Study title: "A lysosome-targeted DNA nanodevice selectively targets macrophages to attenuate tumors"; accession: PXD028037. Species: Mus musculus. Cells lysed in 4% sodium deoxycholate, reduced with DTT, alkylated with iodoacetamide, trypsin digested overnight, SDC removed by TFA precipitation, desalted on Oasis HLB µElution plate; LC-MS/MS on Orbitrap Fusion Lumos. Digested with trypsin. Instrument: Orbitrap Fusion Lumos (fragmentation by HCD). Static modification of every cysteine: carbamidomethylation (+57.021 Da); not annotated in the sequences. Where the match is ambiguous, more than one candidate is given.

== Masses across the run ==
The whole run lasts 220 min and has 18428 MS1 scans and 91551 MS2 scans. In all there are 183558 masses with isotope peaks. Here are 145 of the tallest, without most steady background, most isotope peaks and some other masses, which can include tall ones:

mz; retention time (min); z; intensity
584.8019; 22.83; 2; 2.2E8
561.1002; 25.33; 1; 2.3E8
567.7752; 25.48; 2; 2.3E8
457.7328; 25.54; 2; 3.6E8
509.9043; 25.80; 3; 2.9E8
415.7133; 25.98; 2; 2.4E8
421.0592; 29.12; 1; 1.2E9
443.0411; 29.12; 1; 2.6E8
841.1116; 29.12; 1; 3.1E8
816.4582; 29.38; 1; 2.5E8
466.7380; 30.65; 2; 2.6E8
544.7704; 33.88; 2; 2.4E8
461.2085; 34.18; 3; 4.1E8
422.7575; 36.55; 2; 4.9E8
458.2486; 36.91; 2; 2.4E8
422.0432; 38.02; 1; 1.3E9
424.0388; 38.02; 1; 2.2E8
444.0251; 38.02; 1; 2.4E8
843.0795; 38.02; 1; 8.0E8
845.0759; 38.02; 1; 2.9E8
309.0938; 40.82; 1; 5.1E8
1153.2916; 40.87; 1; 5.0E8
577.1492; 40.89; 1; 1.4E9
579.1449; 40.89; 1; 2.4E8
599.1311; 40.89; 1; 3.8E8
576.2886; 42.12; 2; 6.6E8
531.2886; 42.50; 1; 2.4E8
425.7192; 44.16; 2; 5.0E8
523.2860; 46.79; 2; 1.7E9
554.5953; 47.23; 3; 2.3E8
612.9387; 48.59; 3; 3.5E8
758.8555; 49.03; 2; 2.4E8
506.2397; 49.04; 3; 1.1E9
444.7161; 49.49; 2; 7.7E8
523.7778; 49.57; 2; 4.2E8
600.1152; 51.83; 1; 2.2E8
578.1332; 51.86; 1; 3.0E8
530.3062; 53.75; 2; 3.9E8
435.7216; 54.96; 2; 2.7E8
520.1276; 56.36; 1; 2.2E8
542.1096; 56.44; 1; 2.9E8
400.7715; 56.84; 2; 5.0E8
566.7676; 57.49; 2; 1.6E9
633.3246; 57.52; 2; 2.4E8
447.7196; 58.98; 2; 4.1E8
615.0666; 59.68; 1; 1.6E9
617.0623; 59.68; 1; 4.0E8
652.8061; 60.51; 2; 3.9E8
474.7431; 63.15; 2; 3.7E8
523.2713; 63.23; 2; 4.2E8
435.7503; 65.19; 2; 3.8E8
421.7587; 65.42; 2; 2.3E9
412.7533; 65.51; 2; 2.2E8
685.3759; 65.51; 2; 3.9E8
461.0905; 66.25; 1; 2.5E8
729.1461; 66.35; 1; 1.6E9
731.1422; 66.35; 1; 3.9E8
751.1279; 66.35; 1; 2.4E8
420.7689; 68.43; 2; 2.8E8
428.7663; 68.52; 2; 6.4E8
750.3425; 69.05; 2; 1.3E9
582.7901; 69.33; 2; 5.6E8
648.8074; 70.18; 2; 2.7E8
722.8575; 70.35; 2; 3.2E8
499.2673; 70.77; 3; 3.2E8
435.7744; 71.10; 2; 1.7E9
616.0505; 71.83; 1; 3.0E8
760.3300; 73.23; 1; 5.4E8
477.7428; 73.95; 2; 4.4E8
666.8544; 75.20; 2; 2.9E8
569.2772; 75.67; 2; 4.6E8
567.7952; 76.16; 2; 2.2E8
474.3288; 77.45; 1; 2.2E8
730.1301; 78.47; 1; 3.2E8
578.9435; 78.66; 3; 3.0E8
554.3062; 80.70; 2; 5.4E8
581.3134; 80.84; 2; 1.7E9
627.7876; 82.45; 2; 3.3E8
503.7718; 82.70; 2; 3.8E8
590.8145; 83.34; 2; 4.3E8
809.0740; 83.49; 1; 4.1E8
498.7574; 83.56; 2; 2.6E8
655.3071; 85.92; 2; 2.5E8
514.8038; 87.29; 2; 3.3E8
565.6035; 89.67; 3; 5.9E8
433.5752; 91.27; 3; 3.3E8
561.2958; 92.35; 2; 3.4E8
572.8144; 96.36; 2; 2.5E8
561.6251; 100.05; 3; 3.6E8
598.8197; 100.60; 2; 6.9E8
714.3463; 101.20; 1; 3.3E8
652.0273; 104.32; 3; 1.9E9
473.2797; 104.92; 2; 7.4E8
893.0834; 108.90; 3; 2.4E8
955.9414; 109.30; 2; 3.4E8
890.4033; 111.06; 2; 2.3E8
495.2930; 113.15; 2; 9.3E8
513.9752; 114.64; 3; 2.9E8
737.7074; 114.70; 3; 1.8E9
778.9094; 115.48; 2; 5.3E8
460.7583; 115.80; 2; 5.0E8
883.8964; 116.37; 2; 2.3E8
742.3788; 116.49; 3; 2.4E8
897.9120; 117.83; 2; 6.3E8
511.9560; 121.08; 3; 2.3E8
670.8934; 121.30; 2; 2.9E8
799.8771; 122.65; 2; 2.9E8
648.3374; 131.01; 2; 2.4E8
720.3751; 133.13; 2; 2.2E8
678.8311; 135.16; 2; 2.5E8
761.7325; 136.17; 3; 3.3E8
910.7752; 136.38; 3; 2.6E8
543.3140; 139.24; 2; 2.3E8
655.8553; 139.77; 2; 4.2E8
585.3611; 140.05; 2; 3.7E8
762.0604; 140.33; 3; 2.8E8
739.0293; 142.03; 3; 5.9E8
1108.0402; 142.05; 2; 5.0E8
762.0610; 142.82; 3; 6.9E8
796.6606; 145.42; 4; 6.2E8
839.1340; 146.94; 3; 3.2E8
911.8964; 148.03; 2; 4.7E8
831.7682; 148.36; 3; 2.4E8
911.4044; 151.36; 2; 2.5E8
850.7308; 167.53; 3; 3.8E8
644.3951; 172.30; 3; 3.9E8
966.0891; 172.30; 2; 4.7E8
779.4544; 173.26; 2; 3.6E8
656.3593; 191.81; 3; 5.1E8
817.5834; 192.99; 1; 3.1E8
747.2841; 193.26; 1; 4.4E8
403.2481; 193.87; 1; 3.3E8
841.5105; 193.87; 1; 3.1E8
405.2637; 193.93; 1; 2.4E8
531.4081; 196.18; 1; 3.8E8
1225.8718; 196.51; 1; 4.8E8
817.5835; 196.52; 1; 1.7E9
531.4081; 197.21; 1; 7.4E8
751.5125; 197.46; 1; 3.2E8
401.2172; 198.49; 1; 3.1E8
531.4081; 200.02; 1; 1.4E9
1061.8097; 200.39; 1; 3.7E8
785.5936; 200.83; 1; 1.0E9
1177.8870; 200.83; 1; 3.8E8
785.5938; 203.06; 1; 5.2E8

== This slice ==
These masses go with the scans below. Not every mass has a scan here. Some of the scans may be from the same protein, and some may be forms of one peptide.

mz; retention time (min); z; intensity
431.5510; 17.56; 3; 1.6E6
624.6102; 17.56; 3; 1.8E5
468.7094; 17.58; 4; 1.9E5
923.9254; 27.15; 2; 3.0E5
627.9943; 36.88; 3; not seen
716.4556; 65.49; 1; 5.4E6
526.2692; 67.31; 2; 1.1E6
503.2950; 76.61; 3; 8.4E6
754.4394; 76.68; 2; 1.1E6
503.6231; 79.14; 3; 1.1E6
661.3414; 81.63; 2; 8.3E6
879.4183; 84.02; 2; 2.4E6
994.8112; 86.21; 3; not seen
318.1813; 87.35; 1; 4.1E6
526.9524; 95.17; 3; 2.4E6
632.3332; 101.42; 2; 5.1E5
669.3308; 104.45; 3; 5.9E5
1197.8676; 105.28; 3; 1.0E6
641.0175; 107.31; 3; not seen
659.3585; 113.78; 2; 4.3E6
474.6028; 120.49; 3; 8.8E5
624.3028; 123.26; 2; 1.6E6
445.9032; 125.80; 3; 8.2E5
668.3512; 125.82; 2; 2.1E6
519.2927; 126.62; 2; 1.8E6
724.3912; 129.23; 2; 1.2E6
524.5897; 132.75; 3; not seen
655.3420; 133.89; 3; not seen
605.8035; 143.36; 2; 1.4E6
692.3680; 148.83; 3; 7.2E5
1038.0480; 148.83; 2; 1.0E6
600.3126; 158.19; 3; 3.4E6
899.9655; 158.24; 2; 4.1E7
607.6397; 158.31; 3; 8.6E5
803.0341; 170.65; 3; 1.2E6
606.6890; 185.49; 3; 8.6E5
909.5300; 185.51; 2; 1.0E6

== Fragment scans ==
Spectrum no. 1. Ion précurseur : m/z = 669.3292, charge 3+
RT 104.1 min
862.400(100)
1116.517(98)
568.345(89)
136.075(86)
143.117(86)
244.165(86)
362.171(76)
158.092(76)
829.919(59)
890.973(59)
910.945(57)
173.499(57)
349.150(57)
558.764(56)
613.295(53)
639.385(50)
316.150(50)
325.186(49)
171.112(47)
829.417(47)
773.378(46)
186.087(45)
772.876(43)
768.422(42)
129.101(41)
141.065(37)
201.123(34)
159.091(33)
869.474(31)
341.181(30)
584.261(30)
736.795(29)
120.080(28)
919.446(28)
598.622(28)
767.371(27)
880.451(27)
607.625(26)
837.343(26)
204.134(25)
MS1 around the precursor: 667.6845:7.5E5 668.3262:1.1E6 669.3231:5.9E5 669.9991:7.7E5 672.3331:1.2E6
Ranking:
1. NAYLSDLLPDKDQEAEGK (confidence 0.90)
Source protein: DNA helicase B (Helb, Q6NVF4)
Explained peaks:
129.101: y1-H2O
136.075: Y immonium
158.092: a2
186.087: b2
204.134: y2
316.150: y3-NH3
341.181: PDK internal
349.150: b3
558.764: y10^2+
772.876: y14^2+
773.378: y14^2+ iso1
829.417: y15^2+
829.919: y15^2+ iso1
910.945: y16^2+
1116.517: y10

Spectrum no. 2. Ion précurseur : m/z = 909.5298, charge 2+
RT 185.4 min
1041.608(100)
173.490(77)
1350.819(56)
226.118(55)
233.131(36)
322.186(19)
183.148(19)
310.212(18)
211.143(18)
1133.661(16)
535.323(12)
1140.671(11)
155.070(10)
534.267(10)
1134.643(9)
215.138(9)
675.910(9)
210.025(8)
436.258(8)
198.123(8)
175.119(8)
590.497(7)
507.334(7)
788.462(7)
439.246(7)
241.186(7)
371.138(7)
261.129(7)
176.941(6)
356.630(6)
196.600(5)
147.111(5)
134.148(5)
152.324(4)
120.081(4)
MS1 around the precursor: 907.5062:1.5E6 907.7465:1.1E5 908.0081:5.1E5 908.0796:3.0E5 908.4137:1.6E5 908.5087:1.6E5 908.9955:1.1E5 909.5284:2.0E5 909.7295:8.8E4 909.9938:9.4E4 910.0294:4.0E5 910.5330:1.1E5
Ranking:
1. ELPQPLVPALLLPDFR (confidence 0.90)
Source protein: ArhGAP9 (Arhgap9, Q1HDU4)
Explained peaks:
120.081: F immonium
175.119: y1
215.138: a2
310.212: PLV internal
322.186: y2
436.258: LPQP internal
534.267: y4
535.323: PQPLV internal
675.910: y12^2+
788.462: y14^2+
1041.608: y9
1140.671: y10
1350.819: y12

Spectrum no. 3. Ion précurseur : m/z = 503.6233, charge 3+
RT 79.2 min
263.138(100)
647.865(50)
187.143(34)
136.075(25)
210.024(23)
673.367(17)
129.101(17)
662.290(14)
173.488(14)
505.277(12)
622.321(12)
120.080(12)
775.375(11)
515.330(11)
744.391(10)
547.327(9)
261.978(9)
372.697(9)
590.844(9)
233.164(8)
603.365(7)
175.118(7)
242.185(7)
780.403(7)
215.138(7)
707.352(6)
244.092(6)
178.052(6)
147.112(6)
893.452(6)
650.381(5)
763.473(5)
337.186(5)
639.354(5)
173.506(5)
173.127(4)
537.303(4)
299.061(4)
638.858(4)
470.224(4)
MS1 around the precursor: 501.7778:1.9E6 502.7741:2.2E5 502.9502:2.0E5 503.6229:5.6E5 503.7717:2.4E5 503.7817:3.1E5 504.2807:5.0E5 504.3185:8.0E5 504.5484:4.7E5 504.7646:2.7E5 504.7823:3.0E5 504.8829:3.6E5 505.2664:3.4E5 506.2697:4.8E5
Ranking:
1. TINSPLRPN[Deamidated]QVIR (confidence 0.80)
2. something unlisted (confidence 0.20)
Source protein: Complement C1q subcomponent subunit B (C1qb, P14106), if the peptide is right
Explained peaks:
175.118: y1
187.143: a2
215.138: b2
515.330: y4
547.327: y9^2+
590.844: y10^2+
638.858: y11-H2O^2+
639.354: y11-NH3^2+
647.865: y11^2+

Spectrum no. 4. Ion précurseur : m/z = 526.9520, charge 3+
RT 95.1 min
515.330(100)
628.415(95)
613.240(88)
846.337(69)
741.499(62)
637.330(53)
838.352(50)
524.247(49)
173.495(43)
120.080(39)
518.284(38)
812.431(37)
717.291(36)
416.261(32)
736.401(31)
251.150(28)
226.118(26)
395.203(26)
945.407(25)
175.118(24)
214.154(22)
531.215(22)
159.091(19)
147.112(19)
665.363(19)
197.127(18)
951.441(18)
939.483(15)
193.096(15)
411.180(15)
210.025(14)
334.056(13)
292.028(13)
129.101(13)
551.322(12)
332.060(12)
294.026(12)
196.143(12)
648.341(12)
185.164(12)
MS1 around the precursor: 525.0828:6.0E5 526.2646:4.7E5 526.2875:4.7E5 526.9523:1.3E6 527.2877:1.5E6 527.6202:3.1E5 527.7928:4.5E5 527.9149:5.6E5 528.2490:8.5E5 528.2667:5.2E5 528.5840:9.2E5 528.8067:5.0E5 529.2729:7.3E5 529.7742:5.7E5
Ranking:
1. IHCSDPQLIVQLR (confidence 0.99)
Source protein: Tumor necrosis factor receptor type 1-associated DEATH domain protein (Tradd, Q3U0V2)
Explained peaks:
175.118: y1
226.118: PQ internal
251.150: b2
411.180: b3
416.261: y3
515.330: y4
524.247: b9-NH3^2+
613.240: b5
628.415: y5
741.499: y6
838.352: b7
951.441: b8
Another precursor seems to contribute: RDDGSWEVIEGYR, 3+, precursor 527.91. Ions: y3 395.203, b5 531.215, y5 637.330, b6 717.291, y6 736.401, b7 846.337, b8 945.407

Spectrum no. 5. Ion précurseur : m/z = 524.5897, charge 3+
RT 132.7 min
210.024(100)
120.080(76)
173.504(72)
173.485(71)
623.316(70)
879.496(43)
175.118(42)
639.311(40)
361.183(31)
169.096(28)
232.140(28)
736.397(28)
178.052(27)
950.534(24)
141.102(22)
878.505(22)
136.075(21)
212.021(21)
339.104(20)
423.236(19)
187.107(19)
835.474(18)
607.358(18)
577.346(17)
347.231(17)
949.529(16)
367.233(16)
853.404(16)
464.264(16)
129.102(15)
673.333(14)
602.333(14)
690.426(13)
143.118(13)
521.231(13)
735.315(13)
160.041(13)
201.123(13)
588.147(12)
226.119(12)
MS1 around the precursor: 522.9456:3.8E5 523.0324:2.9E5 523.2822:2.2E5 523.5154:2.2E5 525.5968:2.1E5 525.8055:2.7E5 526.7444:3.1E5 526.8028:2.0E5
Ranking:
1. LDGCTAFALVYEGR (confidence 0.90)
Source protein: Bifunctional 3'-phosphoadenosine 5'-phosphosulfate synthase 1 (Papss1, Q60967)
Explained peaks:
120.080: F immonium
136.075: Y immonium
175.118: y1
201.123: a2
232.140: y2
361.183: y3
623.316: y5
736.397: y6

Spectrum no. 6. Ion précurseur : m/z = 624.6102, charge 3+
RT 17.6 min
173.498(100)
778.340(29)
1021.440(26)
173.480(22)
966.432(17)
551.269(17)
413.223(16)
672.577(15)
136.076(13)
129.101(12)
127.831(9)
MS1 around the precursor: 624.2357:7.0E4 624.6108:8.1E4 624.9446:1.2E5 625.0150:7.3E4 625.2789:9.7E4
Ranking:
1. RQQYSDQDYHSSTEK (confidence 0.90)
Source protein: Tight junction protein 2 (Tjp2, Q9Z0U1)
Explained peaks:
129.101: y1-H2O
136.076: Y immonium
413.223: b3
551.269: y5
778.340: b6
966.432: y8
1021.440: b8

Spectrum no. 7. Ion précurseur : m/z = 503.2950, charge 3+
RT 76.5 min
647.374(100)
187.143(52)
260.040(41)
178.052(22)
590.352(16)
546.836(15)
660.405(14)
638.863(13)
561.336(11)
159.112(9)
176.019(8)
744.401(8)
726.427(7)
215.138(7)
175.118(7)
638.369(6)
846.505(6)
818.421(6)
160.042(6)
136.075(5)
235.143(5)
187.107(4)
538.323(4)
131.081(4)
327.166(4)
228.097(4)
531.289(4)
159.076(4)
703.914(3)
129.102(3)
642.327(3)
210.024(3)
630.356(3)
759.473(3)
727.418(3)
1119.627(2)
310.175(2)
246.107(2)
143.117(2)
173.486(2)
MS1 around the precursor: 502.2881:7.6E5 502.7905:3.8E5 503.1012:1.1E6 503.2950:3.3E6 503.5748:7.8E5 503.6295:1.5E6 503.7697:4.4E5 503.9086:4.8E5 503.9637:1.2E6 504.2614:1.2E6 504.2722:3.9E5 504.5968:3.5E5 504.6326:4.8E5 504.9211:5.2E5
Ranking:
1. TINSPLRPNQVIR (confidence 0.99)
Source protein: Complement C1q subcomponent subunit B (C1qb, P14106)
Explained peaks:
175.118: y1
187.143: a2
215.138: b2
538.323: y9-NH3^2+
546.836: y9^2+
590.352: y10^2+
638.369: y11-H2O^2+
638.863: y11-NH3^2+
647.374: y11^2+
703.914: y12^2+
726.427: y6

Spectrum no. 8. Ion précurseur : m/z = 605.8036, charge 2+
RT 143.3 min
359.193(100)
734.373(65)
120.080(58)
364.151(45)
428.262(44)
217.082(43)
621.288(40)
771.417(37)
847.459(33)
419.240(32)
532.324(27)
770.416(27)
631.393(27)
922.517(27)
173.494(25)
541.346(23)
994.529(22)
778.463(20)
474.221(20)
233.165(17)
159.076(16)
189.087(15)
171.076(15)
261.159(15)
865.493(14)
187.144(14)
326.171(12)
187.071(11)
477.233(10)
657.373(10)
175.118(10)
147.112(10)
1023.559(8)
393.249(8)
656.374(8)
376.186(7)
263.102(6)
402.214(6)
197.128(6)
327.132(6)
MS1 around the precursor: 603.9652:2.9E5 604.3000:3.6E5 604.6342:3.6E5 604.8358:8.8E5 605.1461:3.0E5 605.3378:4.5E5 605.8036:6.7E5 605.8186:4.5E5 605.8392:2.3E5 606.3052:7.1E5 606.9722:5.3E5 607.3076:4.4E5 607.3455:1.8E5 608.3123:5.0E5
Ranking:
1. TDFLIFDPDK (confidence 0.99)
Source protein: Heparanase (Hpse, Q6YGZ1)
Explained peaks:
120.080: F immonium
147.112: y1
189.087: a2
217.082: b2
233.165: FL-CO internal
261.159: FL internal
263.102: DF internal
359.193: y3
364.151: b3
376.186: DFL internal
474.221: y4
477.233: b4
621.288: y5
734.373: y6
847.459: y7
994.529: y8

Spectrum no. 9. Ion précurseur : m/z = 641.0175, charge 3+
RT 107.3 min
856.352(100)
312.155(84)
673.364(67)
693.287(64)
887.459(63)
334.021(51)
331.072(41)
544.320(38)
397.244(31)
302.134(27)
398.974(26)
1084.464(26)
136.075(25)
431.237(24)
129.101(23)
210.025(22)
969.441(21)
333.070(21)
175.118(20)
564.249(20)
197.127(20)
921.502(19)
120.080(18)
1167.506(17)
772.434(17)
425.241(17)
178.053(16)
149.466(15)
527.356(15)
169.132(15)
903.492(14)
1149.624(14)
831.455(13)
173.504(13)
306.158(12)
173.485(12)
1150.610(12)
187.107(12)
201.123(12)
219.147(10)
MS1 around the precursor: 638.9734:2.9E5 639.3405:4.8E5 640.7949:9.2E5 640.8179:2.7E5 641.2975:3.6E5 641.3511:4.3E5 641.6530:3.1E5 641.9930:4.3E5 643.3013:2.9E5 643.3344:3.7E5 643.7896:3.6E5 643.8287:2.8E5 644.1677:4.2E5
Ranking:
1. KVVSIYGSSIDVELQQR (confidence 0.99)
Source protein: AP-1 complex subunit gamma-1 (Ap1g1, P22892)
Explained peaks:
136.075: Y immonium
175.118: y1
397.244: b4-NH3
431.237: y3
527.356: b5
544.320: y4
673.364: y5
772.434: y6
887.459: y7
903.492: b9-H2O
921.502: b9
1149.624: b11

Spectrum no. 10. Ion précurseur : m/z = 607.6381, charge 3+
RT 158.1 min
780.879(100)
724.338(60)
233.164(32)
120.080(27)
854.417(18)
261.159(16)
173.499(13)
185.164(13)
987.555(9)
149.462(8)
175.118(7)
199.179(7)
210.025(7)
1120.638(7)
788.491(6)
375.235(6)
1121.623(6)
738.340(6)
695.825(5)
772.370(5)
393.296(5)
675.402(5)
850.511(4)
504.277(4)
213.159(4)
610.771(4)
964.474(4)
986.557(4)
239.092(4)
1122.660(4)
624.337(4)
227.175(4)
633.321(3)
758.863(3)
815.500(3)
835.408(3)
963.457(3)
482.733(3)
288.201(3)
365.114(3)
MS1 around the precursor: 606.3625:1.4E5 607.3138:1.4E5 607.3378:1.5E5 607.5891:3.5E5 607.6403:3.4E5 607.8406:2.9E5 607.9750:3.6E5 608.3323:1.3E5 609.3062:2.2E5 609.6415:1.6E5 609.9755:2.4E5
Ranking: unknown

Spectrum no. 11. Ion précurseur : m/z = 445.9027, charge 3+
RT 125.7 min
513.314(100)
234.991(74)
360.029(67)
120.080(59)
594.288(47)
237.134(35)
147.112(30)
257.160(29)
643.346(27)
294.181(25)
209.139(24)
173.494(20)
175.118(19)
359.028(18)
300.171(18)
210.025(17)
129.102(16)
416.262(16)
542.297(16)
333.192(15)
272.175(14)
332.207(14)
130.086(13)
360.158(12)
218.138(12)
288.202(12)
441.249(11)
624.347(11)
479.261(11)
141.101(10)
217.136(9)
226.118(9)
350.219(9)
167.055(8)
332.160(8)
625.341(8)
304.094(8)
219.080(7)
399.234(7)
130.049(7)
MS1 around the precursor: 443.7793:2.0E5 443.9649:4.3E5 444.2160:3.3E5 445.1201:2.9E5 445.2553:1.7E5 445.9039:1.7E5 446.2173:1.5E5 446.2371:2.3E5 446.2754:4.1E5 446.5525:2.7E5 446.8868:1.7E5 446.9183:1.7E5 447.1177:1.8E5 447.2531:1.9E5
Ranking:
1. HVLEDVTTFFK (confidence 0.99)
Source protein: COMM domain-containing protein 8 (Commd8, Q9CZG3)
Explained peaks:
120.080: F immonium
129.102: y1-H2O
130.086: y1-NH3
147.112: y1
209.139: a2
237.134: b2
294.181: y2
332.207: b3-H2O
350.219: b3
441.249: y3
479.261: b4
542.297: y4
594.288: b5
643.346: y5

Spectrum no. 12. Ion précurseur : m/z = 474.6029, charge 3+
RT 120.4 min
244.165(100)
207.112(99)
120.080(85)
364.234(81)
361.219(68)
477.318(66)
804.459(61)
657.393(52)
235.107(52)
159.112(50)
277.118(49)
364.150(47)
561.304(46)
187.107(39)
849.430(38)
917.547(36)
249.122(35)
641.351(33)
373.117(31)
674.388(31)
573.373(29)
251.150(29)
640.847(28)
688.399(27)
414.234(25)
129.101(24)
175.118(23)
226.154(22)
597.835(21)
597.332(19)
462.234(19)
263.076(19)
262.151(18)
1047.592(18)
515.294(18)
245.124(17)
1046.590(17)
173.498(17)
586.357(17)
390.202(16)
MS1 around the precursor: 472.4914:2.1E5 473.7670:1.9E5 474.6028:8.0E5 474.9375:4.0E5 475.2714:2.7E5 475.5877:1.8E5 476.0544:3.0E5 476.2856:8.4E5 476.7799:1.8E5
Ranking:
1. LHLLPCDVLVSR (confidence 0.99)
Source protein: Ribonuclease H2 subunit C (Rnaseh2c, Q9CQ18)
Explained peaks:
175.118: y1
245.124: y2-NH3
251.150: b2
262.151: y2
361.219: y3
364.234: b3
373.117: PCD internal
477.318: b4
573.373: y5
688.399: y6
849.430: b7

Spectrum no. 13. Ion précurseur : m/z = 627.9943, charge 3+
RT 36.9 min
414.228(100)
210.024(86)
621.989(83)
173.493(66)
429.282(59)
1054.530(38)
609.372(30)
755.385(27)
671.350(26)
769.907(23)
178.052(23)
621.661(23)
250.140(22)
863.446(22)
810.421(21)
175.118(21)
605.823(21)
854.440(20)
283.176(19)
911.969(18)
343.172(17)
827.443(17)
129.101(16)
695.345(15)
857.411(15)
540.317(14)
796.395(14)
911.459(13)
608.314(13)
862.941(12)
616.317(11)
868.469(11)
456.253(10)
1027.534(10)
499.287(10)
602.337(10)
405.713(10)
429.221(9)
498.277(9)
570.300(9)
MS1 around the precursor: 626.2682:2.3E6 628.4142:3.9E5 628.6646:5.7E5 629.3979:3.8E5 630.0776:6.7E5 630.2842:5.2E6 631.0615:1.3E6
Ranking:
1. RADLNQGIGEPQSPSRR picked at isotope +1 (confidence 0.90)
Source protein: EF-hand domain-containing protein D2 (Efhd2, Q9D8Y0)
Explained peaks:
175.118: y1
343.172: b3
405.713: y7-NH3^2+
414.228: y7^2+
456.253: b4
498.277: y4-NH3
570.300: b5
602.337: y5
621.661: parent-H2O^3+
621.989: parent-NH3^3+
755.385: b7
769.907: y14^2+
810.421: y7-NH3
827.443: y7
862.941: y16^2+
863.446: y16^2+ iso1
868.469: b8
1054.530: b10

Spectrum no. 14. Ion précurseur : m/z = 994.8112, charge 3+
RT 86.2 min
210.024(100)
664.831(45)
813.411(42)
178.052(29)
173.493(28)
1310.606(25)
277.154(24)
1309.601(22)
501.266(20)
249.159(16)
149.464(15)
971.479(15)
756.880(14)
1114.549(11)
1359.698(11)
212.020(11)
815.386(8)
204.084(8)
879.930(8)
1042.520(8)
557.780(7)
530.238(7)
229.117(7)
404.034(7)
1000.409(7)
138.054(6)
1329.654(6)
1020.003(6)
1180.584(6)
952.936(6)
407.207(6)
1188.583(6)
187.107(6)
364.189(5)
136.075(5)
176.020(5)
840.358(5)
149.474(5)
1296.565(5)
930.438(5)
Ranking:
1. IYISNTFSPSKADGDNAGTAGTPGGTPAADK picked at isotope +1 (confidence 0.60)
2. something unlisted (confidence 0.40)
Source protein: SWI/SNF-related matrix-associated actin-dependent regulator of chromatin subfamily D member 2 (Smarcd2, Q99JR8), if the peptide is right
Explained peaks:
136.075: Y immonium
249.159: a2
277.154: b2
364.189: YIS internal
407.207: y9^2+
501.266: y5
813.411: y9
971.479: y11
1042.520: y12

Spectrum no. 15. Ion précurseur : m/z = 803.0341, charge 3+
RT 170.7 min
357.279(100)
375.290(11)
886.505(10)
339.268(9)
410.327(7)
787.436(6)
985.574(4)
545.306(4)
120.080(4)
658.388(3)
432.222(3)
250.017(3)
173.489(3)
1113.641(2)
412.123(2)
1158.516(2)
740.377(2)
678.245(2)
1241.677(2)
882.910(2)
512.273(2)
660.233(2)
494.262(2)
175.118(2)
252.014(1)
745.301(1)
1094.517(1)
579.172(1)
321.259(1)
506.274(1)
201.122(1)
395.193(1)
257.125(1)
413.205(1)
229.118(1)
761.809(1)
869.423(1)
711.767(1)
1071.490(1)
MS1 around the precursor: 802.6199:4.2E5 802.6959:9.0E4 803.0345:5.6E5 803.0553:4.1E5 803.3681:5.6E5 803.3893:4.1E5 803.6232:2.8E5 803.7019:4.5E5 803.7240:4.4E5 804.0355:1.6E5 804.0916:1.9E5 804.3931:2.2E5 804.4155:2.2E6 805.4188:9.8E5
Ranking:
1. TDSCDVNDCVQQVVELLQER (confidence 0.99)
Source protein: Bifunctional 3'-phosphoadenosine 5'-phosphosulfate synthase 1 (Papss1, Q60967)
Explained peaks:
175.118: y1
432.222: y3
545.306: y4
579.172: b5
658.388: y5
660.233: b6-H2O
678.245: b6
787.436: y6
886.505: y7
985.574: y8
1113.641: y9
1241.677: y10

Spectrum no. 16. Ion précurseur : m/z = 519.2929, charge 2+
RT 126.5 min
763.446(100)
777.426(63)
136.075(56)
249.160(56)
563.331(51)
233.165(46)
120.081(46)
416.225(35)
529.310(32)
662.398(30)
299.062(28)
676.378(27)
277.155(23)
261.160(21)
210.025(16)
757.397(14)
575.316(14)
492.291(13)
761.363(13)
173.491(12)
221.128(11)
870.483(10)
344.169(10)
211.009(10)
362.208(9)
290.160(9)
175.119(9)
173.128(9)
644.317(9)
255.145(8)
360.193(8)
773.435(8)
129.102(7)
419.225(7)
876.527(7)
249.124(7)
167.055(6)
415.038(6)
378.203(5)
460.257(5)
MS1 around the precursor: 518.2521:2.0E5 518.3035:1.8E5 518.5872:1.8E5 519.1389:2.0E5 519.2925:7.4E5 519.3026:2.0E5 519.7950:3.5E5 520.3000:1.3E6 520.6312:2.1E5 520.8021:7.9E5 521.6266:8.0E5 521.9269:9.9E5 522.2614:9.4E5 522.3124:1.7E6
Ranking:
1. FLTFLGSPR (confidence 0.99)
Source protein: Heparanase (Hpse, Q6YGZ1)
Explained peaks:
120.081: F immonium
175.119: y1
233.165: a2
255.145: y2-NH3
261.160: b2
362.208: b3
416.225: y4
419.225: TFLG internal
529.310: y5
676.378: y6
777.426: y7

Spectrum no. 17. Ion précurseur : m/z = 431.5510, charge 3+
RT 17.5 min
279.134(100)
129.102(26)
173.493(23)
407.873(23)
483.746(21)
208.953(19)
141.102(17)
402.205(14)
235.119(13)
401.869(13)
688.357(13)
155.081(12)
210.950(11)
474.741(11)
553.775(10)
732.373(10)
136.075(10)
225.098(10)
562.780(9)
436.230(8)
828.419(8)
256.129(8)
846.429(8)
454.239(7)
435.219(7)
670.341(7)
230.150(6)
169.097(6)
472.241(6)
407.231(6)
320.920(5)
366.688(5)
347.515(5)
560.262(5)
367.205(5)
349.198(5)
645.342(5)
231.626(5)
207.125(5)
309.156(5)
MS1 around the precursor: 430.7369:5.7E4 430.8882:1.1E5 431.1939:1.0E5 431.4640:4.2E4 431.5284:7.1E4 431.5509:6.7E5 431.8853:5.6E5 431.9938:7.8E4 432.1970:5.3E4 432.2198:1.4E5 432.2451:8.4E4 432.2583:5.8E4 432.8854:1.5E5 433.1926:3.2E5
Ranking:
1. APGTPHSHTKPY (confidence 0.99)
Source protein: Large ribosomal subunit protein eL18 (Rpl18, P35980)
Explained peaks:
136.075: Y immonium
141.102: a2
155.081: PG internal
169.097: b2
207.125: PH-CO internal
225.098: HS internal
230.150: TK internal
235.119: PH internal
256.129: PGT internal
279.134: y2
309.156: b4-H2O
366.688: y6^2+
407.231: y3
407.873: y11^3+
435.219: y7^2+
474.741: y8-H2O^2+
483.746: y8^2+
553.775: y10-H2O^2+
560.262: PHSHT internal
562.780: y10^2+
645.342: y5
688.357: PHSHTK internal
732.373: y6

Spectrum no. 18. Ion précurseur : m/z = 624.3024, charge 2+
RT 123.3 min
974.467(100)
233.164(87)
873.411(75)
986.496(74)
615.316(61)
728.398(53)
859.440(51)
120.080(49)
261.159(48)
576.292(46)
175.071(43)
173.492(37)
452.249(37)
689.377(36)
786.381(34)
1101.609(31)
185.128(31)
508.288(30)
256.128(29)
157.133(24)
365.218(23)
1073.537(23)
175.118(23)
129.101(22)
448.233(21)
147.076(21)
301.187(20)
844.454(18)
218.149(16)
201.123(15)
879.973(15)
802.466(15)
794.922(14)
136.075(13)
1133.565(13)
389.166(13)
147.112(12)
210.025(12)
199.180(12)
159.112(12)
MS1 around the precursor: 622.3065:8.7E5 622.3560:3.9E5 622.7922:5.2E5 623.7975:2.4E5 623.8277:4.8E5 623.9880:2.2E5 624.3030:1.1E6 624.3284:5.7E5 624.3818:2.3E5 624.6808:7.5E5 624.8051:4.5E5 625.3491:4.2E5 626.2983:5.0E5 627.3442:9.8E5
Ranking:
1. SSVDMLYSFAK (confidence 0.99)
Source protein: Heparanase (Hpse, Q6YGZ1)
Explained peaks:
120.080: F immonium
129.101: y1-H2O
136.075: Y immonium
147.076: a2
147.112: y1
175.071: b2
201.123: y2-NH3
218.149: y2
256.128: b3-H2O
365.218: y3
389.166: b4
452.249: y4
615.316: y5
728.398: y6
859.440: y7
974.467: y8
1073.537: y9
Another precursor seems to contribute: LFLSYDYAVR, 2+, precursor 623.83. Ions: y1 175.118, b2 261.159, y4 508.288, y6 786.381, y7 873.411, y8 986.496, y9 1133.565

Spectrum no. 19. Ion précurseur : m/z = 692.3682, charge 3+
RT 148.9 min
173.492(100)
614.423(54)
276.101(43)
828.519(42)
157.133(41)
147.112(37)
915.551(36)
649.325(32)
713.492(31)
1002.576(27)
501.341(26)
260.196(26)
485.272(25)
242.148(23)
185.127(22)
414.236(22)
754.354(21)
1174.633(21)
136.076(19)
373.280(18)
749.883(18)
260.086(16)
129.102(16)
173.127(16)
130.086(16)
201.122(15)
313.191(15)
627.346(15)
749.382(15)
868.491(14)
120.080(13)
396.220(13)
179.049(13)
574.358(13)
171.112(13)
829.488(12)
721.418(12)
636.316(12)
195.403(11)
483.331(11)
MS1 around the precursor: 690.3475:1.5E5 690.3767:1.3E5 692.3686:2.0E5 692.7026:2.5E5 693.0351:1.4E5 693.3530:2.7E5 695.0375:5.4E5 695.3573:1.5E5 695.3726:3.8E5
Ranking:
1. ALQTALSESGDSSDVLQILK (confidence 0.99)
Source protein: Tumor necrosis factor receptor type 1-associated DEATH domain protein (Tradd, Q3U0V2)
Explained peaks:
129.102: y1-H2O
130.086: y1-NH3
147.112: y1
157.133: a2
173.127: LS-CO internal
185.127: b2
201.122: LS internal
242.148: LQ internal
260.086: SGD internal
260.196: y2
313.191: b3
373.280: y3
396.220: b4-H2O
414.236: b4
483.331: y4-H2O
485.272: b5
501.341: y4
614.423: y5
713.492: y6
828.519: y7
915.551: y8
1002.576: y9
1174.633: y11

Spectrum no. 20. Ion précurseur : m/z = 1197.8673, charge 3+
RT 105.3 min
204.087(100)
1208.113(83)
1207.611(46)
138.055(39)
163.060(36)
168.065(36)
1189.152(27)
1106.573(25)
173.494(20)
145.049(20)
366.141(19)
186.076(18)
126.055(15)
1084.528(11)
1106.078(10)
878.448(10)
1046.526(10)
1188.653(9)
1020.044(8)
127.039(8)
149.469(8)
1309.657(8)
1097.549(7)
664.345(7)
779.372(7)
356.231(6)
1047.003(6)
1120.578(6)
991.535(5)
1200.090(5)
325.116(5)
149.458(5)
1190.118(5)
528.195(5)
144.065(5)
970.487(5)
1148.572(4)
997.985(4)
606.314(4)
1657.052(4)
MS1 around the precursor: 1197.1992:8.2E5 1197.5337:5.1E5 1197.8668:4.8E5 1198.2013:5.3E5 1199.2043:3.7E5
Ranking: no peptide assigned

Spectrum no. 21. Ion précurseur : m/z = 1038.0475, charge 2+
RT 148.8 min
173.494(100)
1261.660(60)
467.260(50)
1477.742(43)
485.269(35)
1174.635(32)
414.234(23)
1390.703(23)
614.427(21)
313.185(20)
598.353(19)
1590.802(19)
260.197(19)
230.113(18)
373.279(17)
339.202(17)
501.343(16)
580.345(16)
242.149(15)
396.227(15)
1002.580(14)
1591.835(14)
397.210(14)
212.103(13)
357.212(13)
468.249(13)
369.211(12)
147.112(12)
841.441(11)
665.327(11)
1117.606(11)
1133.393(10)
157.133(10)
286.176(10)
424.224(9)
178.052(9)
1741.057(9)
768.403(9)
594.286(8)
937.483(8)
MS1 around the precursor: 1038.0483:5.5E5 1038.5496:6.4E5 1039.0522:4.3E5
The same neutral mass as scan 19, at another charge and at about the same time. The peaks in common include that scan's b5, y1, y2, y3, y4, y5, y9 and y11.
Ranking:
1. ALQTALSESGDSSDVLQILK (confidence 0.99)
Source protein: Tumor necrosis factor receptor type 1-associated DEATH domain protein (Tradd, Q3U0V2)
Explained peaks:
147.112: y1
157.133: a2
212.103: QT-H2O internal
230.113: QT internal
242.149: LQ internal
260.197: y2
286.176: TAL internal
313.185: b3
373.279: y3
396.227: b4-H2O
397.210: b4-NH3
414.234: b4
467.260: b5-H2O
468.249: b5-NH3
485.269: b5
501.343: y4
580.345: b6-H2O
598.353: b6
614.427: y5
937.483: y18-NH3^2+
1002.580: y9
1117.606: y10
1174.635: y11
1261.660: y12
1390.703: y13
1477.742: y14
1590.802: y15

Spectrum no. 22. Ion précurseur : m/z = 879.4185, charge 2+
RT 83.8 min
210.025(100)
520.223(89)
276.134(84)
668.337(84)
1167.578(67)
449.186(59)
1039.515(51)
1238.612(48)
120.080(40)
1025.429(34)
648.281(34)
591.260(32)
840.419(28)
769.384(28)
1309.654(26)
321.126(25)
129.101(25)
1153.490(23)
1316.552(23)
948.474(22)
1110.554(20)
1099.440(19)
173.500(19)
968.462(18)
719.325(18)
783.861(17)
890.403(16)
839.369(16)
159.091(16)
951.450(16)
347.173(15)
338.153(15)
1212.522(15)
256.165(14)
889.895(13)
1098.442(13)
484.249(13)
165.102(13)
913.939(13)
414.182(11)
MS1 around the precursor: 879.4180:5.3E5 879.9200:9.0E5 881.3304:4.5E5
Ranking:
1. [Acetyl]-MFQAAGAAQATPSHEAK (confidence 0.99)
Source protein: LIM domain-containing protein 2 (Limd2, Q8BGB5)
Explained peaks:
120.080: F immonium
129.101: y1-H2O
276.134: FQ internal
321.126: b2
347.173: FQA internal
449.186: b3
484.249: y4
520.223: b4
591.260: b5
648.281: b6
668.337: y6
719.325: b7
769.384: y7
840.419: y8
951.450: y9-NH3
1039.515: y10
1110.554: y11
1167.578: y12
1238.612: y13
1309.654: y14

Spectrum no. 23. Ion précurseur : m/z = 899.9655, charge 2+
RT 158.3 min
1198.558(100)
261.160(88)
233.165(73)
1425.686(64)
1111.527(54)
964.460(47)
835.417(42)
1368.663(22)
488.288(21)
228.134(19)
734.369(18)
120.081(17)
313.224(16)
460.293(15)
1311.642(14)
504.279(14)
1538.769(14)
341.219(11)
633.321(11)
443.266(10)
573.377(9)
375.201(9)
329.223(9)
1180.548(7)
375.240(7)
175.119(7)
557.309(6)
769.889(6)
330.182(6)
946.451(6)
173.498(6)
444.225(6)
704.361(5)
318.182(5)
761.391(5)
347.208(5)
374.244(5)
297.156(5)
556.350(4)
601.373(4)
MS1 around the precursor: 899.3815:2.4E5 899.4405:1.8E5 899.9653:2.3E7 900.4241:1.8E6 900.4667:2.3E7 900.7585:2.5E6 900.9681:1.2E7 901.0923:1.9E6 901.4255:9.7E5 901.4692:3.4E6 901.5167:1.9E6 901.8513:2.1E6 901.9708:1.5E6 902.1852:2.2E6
Ranking:
1. LFIGGLSFETTEESLR (confidence 0.99)
Source protein: Heterogeneous nuclear ribonucleoproteins A2/B1 (Hnrnpa2b1, O88569)
Explained peaks:
120.081: F immonium
175.119: y1
228.134: IGG internal
233.165: a2
261.160: b2
318.182: FIG internal
341.219: IGGL internal
374.244: b3
375.201: FIGG internal
375.240: y3
460.293: a5
488.288: b5
504.279: y4
573.377: a6
601.373: b6
633.321: y5
734.369: y6
769.889: y14^2+
835.417: y7
946.451: y8-H2O
964.460: y8
1111.527: y9
1180.548: y10-H2O
1198.558: y10
1311.642: y11
1368.663: y12
1425.686: y13
1538.769: y14

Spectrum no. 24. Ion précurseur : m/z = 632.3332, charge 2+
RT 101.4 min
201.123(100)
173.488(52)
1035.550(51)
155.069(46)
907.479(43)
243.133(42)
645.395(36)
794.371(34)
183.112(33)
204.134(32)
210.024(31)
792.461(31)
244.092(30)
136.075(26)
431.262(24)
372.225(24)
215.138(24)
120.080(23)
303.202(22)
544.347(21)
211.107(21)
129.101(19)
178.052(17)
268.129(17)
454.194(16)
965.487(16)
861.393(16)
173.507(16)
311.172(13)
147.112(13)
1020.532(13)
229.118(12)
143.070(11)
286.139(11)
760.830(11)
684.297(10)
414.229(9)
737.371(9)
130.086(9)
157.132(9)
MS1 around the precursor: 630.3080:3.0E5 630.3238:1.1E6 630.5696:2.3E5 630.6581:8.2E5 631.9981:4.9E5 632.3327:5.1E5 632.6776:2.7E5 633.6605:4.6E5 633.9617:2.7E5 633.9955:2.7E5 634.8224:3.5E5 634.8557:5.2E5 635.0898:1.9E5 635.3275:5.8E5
Ranking:
1. EVGADFTIQVGK (confidence 0.99)
Source protein: Sorbitol dehydrogenase (Sord, Q64442)
Explained peaks:
120.080: F immonium
129.101: y1-H2O
130.086: y1-NH3
147.112: y1
201.123: a2
204.134: y2
211.107: b2-H2O
215.138: TI internal
229.118: b2
244.092: GAD internal
268.129: b3-H2O
286.139: b3
303.202: y3
414.229: y4-NH3
431.262: y4
454.194: b5-H2O
544.347: y5
645.395: y6
792.461: y7
907.479: y8
1035.550: y10

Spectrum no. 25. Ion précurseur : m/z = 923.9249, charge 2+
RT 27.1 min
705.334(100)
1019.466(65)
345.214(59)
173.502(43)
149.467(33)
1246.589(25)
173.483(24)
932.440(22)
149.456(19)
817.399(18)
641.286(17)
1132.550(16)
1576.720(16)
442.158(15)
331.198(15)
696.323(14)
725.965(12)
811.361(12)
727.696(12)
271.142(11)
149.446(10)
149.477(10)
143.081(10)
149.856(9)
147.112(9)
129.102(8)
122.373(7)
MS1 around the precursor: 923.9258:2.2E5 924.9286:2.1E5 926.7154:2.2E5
Ranking:
1. AAQSNENLSDSQQEPTK (confidence 0.99)
Source protein: YLP motif-containing protein 1 (Ylpm1, D3YWX2)
Explained peaks:
129.102: y1-H2O
143.081: b2
147.112: y1
271.142: b3
345.214: y3
811.361: b8-NH3
817.399: y7
932.440: y8
1019.466: y9
1132.550: y10
1246.589: y11
1576.720: y14

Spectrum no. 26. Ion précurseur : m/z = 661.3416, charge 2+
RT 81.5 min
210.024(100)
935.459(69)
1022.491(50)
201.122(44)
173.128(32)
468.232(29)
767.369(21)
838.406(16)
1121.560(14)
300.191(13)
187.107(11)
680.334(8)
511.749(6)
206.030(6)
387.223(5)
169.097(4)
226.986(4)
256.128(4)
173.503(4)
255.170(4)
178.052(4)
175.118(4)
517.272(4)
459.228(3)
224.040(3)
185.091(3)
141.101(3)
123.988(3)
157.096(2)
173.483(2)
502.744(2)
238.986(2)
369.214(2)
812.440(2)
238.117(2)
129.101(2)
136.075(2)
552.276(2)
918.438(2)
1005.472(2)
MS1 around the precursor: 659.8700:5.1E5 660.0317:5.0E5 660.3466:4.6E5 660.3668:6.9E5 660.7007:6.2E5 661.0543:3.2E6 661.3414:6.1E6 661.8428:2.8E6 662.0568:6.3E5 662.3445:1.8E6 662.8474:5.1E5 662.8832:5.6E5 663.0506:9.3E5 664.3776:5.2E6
Ranking:
1. SLVSPASYENVR (confidence 0.99)
Source protein: Ras-related C3 botulinum toxin substrate 2 (Rac2, Q05144)
Explained peaks:
136.075: Y immonium
141.101: PA-CO internal
157.096: SP-CO internal
169.097: PA internal
173.128: a2
175.118: y1
185.091: SP internal
187.107: VS internal
201.122: b2
238.117: SPA-H2O internal
256.128: SPA internal
300.191: b3
369.214: b4-H2O
387.223: b4
459.228: y8-H2O^2+
468.232: y8^2+
502.744: y9-H2O^2+
511.749: y9^2+
517.272: y4
552.276: y10-H2O^2+
680.334: y5
767.369: y6
838.406: y7
918.438: y8-NH3
935.459: y8
1005.472: y9-NH3
1022.491: y9
1121.560: y10

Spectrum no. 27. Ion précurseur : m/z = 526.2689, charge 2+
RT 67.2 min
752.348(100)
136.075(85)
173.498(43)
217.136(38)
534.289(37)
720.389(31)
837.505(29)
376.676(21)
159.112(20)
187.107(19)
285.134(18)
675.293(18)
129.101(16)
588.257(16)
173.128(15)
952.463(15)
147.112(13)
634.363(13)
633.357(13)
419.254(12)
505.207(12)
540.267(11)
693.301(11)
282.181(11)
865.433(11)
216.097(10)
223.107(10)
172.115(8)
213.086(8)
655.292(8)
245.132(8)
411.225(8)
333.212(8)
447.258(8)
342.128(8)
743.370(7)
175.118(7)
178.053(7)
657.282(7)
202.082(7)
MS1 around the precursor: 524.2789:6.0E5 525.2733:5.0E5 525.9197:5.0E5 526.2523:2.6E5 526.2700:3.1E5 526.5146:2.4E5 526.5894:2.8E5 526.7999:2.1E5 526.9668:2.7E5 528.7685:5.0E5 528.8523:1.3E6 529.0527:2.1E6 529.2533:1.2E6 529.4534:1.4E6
Ranking:
1. VSIPDEYTK (confidence 0.99)
Source protein: DNA helicase B (Helb, Q6NVF4)
Explained peaks:
129.101: y1-H2O
136.075: Y immonium
147.112: y1
159.112: a2
187.107: b2
213.086: PD internal
282.181: b3-H2O
342.128: PDE internal
376.676: y6^2+
411.225: y3
540.267: y4
655.292: y5
752.348: y6
865.433: y7
952.463: y8
Another precursor seems to contribute: HFGYTSYSVSNSVK, 3+, precursor 525.92. Ions: b2 285.134, y3 333.212, y4 447.258, y5 534.289, y6 633.357, b6 693.301, y7 720.389

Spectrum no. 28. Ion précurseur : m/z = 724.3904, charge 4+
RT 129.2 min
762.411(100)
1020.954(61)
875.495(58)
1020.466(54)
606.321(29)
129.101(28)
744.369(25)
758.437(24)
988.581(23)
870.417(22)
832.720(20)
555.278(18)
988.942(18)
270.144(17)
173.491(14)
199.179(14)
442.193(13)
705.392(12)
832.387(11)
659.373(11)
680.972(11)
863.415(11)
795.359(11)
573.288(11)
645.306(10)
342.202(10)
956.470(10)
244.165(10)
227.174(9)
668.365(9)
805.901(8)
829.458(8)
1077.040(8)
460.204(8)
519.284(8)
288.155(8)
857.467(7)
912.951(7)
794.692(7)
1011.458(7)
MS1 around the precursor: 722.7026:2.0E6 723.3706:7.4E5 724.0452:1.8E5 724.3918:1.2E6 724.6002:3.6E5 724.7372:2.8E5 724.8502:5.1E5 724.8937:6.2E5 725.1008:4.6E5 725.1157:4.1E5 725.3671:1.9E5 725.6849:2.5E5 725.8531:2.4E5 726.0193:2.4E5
Ranking: no reliable match

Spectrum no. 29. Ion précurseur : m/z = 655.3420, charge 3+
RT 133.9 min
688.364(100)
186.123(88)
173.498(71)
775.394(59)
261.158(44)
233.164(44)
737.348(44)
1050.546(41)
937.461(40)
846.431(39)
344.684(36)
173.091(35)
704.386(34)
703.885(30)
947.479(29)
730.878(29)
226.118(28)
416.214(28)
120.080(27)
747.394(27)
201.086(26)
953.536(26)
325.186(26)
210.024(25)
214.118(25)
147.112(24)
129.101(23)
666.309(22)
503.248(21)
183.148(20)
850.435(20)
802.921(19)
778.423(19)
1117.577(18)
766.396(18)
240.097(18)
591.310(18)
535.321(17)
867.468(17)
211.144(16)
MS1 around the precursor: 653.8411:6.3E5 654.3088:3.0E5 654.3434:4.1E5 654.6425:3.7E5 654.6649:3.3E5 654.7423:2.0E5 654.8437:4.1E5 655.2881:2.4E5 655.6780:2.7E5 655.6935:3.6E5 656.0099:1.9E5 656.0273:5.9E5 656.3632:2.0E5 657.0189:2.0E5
Ranking:
1. NVEQSPDLQDQLSHLLK (confidence 0.90)
Source protein: BLOC-1-related complex subunit 7 (Borcs7, Q9CRC6)
Explained peaks:
129.101: y1-H2O
147.112: y1
186.123: a2
214.118: b2
703.885: y12^2+
704.386: y12^2+ iso1
747.394: y13^2+
802.921: y14-NH3^2+
953.536: y8
Another precursor seems to contribute: AEPLPQVLGLTASPGTGGATK, 3+, precursor 655.69. Ions: b2 201.086, y7 591.310, y9 775.394, y10 846.431, y11 947.479, y13 1117.577

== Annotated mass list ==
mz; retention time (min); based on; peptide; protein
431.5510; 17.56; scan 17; APGTPHSHTKPY; Rpl18
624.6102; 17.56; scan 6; RQQYSDQDYHSSTEK; Tjp2
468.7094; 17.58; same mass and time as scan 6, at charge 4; RQQYSDQDYHSSTEK; Tjp2
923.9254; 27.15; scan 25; AAQSNENLSDSQQEPTK; Ylpm1
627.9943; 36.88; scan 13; RADLNQGIGEPQSPSRR picked at isotope +1; Efhd2
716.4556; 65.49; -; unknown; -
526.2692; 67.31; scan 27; VSIPDEYTK; Helb
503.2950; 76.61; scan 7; TINSPLRPNQVIR; C1qb
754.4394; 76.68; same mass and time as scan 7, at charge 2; TINSPLRPNQVIR; C1qb
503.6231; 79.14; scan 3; TINSPLRPN[Deamidated]QVIR (uncertain); C1qb, if the peptide is right
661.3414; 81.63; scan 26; SLVSPASYENVR; Rac2
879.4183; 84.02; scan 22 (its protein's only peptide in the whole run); [Acetyl]-MFQAAGAAQATPSHEAK; Limd2 (rests on one peptide)
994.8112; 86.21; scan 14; IYISNTFSPSKADGDNAGTAGTPGGTPAADK picked at isotope +1 (uncertain); Smarcd2, if the peptide is right
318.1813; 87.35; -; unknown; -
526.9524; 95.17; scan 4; IHCSDPQLIVQLR; Tradd
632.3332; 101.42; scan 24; EVGADFTIQVGK; Sord
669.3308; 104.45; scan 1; NAYLSDLLPDKDQEAEGK; Helb
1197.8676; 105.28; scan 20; unknown; -
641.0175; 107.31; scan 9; KVVSIYGSSIDVELQQR; Ap1g1
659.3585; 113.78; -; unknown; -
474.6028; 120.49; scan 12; LHLLPCDVLVSR; Rnaseh2c
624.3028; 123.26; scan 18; SSVDMLYSFAK; Hpse
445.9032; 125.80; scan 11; HVLEDVTTFFK; Commd8
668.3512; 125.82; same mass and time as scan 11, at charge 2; HVLEDVTTFFK; Commd8
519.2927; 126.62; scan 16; FLTFLGSPR; Hpse
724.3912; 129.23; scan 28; unknown; -
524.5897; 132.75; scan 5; LDGCTAFALVYEGR; Papss1
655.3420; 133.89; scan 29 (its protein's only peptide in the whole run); NVEQSPDLQDQLSHLLK; Borcs7 (rests on one peptide)
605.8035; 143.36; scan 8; TDFLIFDPDK; Hpse
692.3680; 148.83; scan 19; ALQTALSESGDSSDVLQILK; Tradd
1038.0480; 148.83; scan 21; ALQTALSESGDSSDVLQILK; Tradd
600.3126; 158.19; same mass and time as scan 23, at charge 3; LFIGGLSFETTEESLR; Hnrnpa2b1
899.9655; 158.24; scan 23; LFIGGLSFETTEESLR; Hnrnpa2b1
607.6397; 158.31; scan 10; unknown; -
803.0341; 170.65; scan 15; TDSCDVNDCVQQVVELLQER; Papss1
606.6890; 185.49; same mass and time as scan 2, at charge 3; ELPQPLVPALLLPDFR; Arhgap9
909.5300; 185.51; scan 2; ELPQPLVPALLLPDFR; Arhgap9

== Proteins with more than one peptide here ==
- Scans 1 and 27: 2 peptides of DNA helicase B (Helb, Q6NVF4). These scans cover residues 60-68 and 768-785 of its 1074 residues.
- Scans 4, 19 and 21: 2 peptides of Tumor necrosis factor receptor type 1-associated DEATH domain protein (Tradd, Q3U0V2). These scans cover residues 44-76 of its 310 residues.
- Scans 5 and 15: 2 peptides of Bifunctional 3'-phosphoadenosine 5'-phosphosulfate synthase 1 (Papss1, Q60967). These scans cover residues 204-223 and 320-333 of its 624 residues.
- Scans 8, 16 and 18: 3 peptides of Heparanase (Hpse, Q6YGZ1). These scans cover residues 63-71, 91-100 and 160-170 of its 535 residues.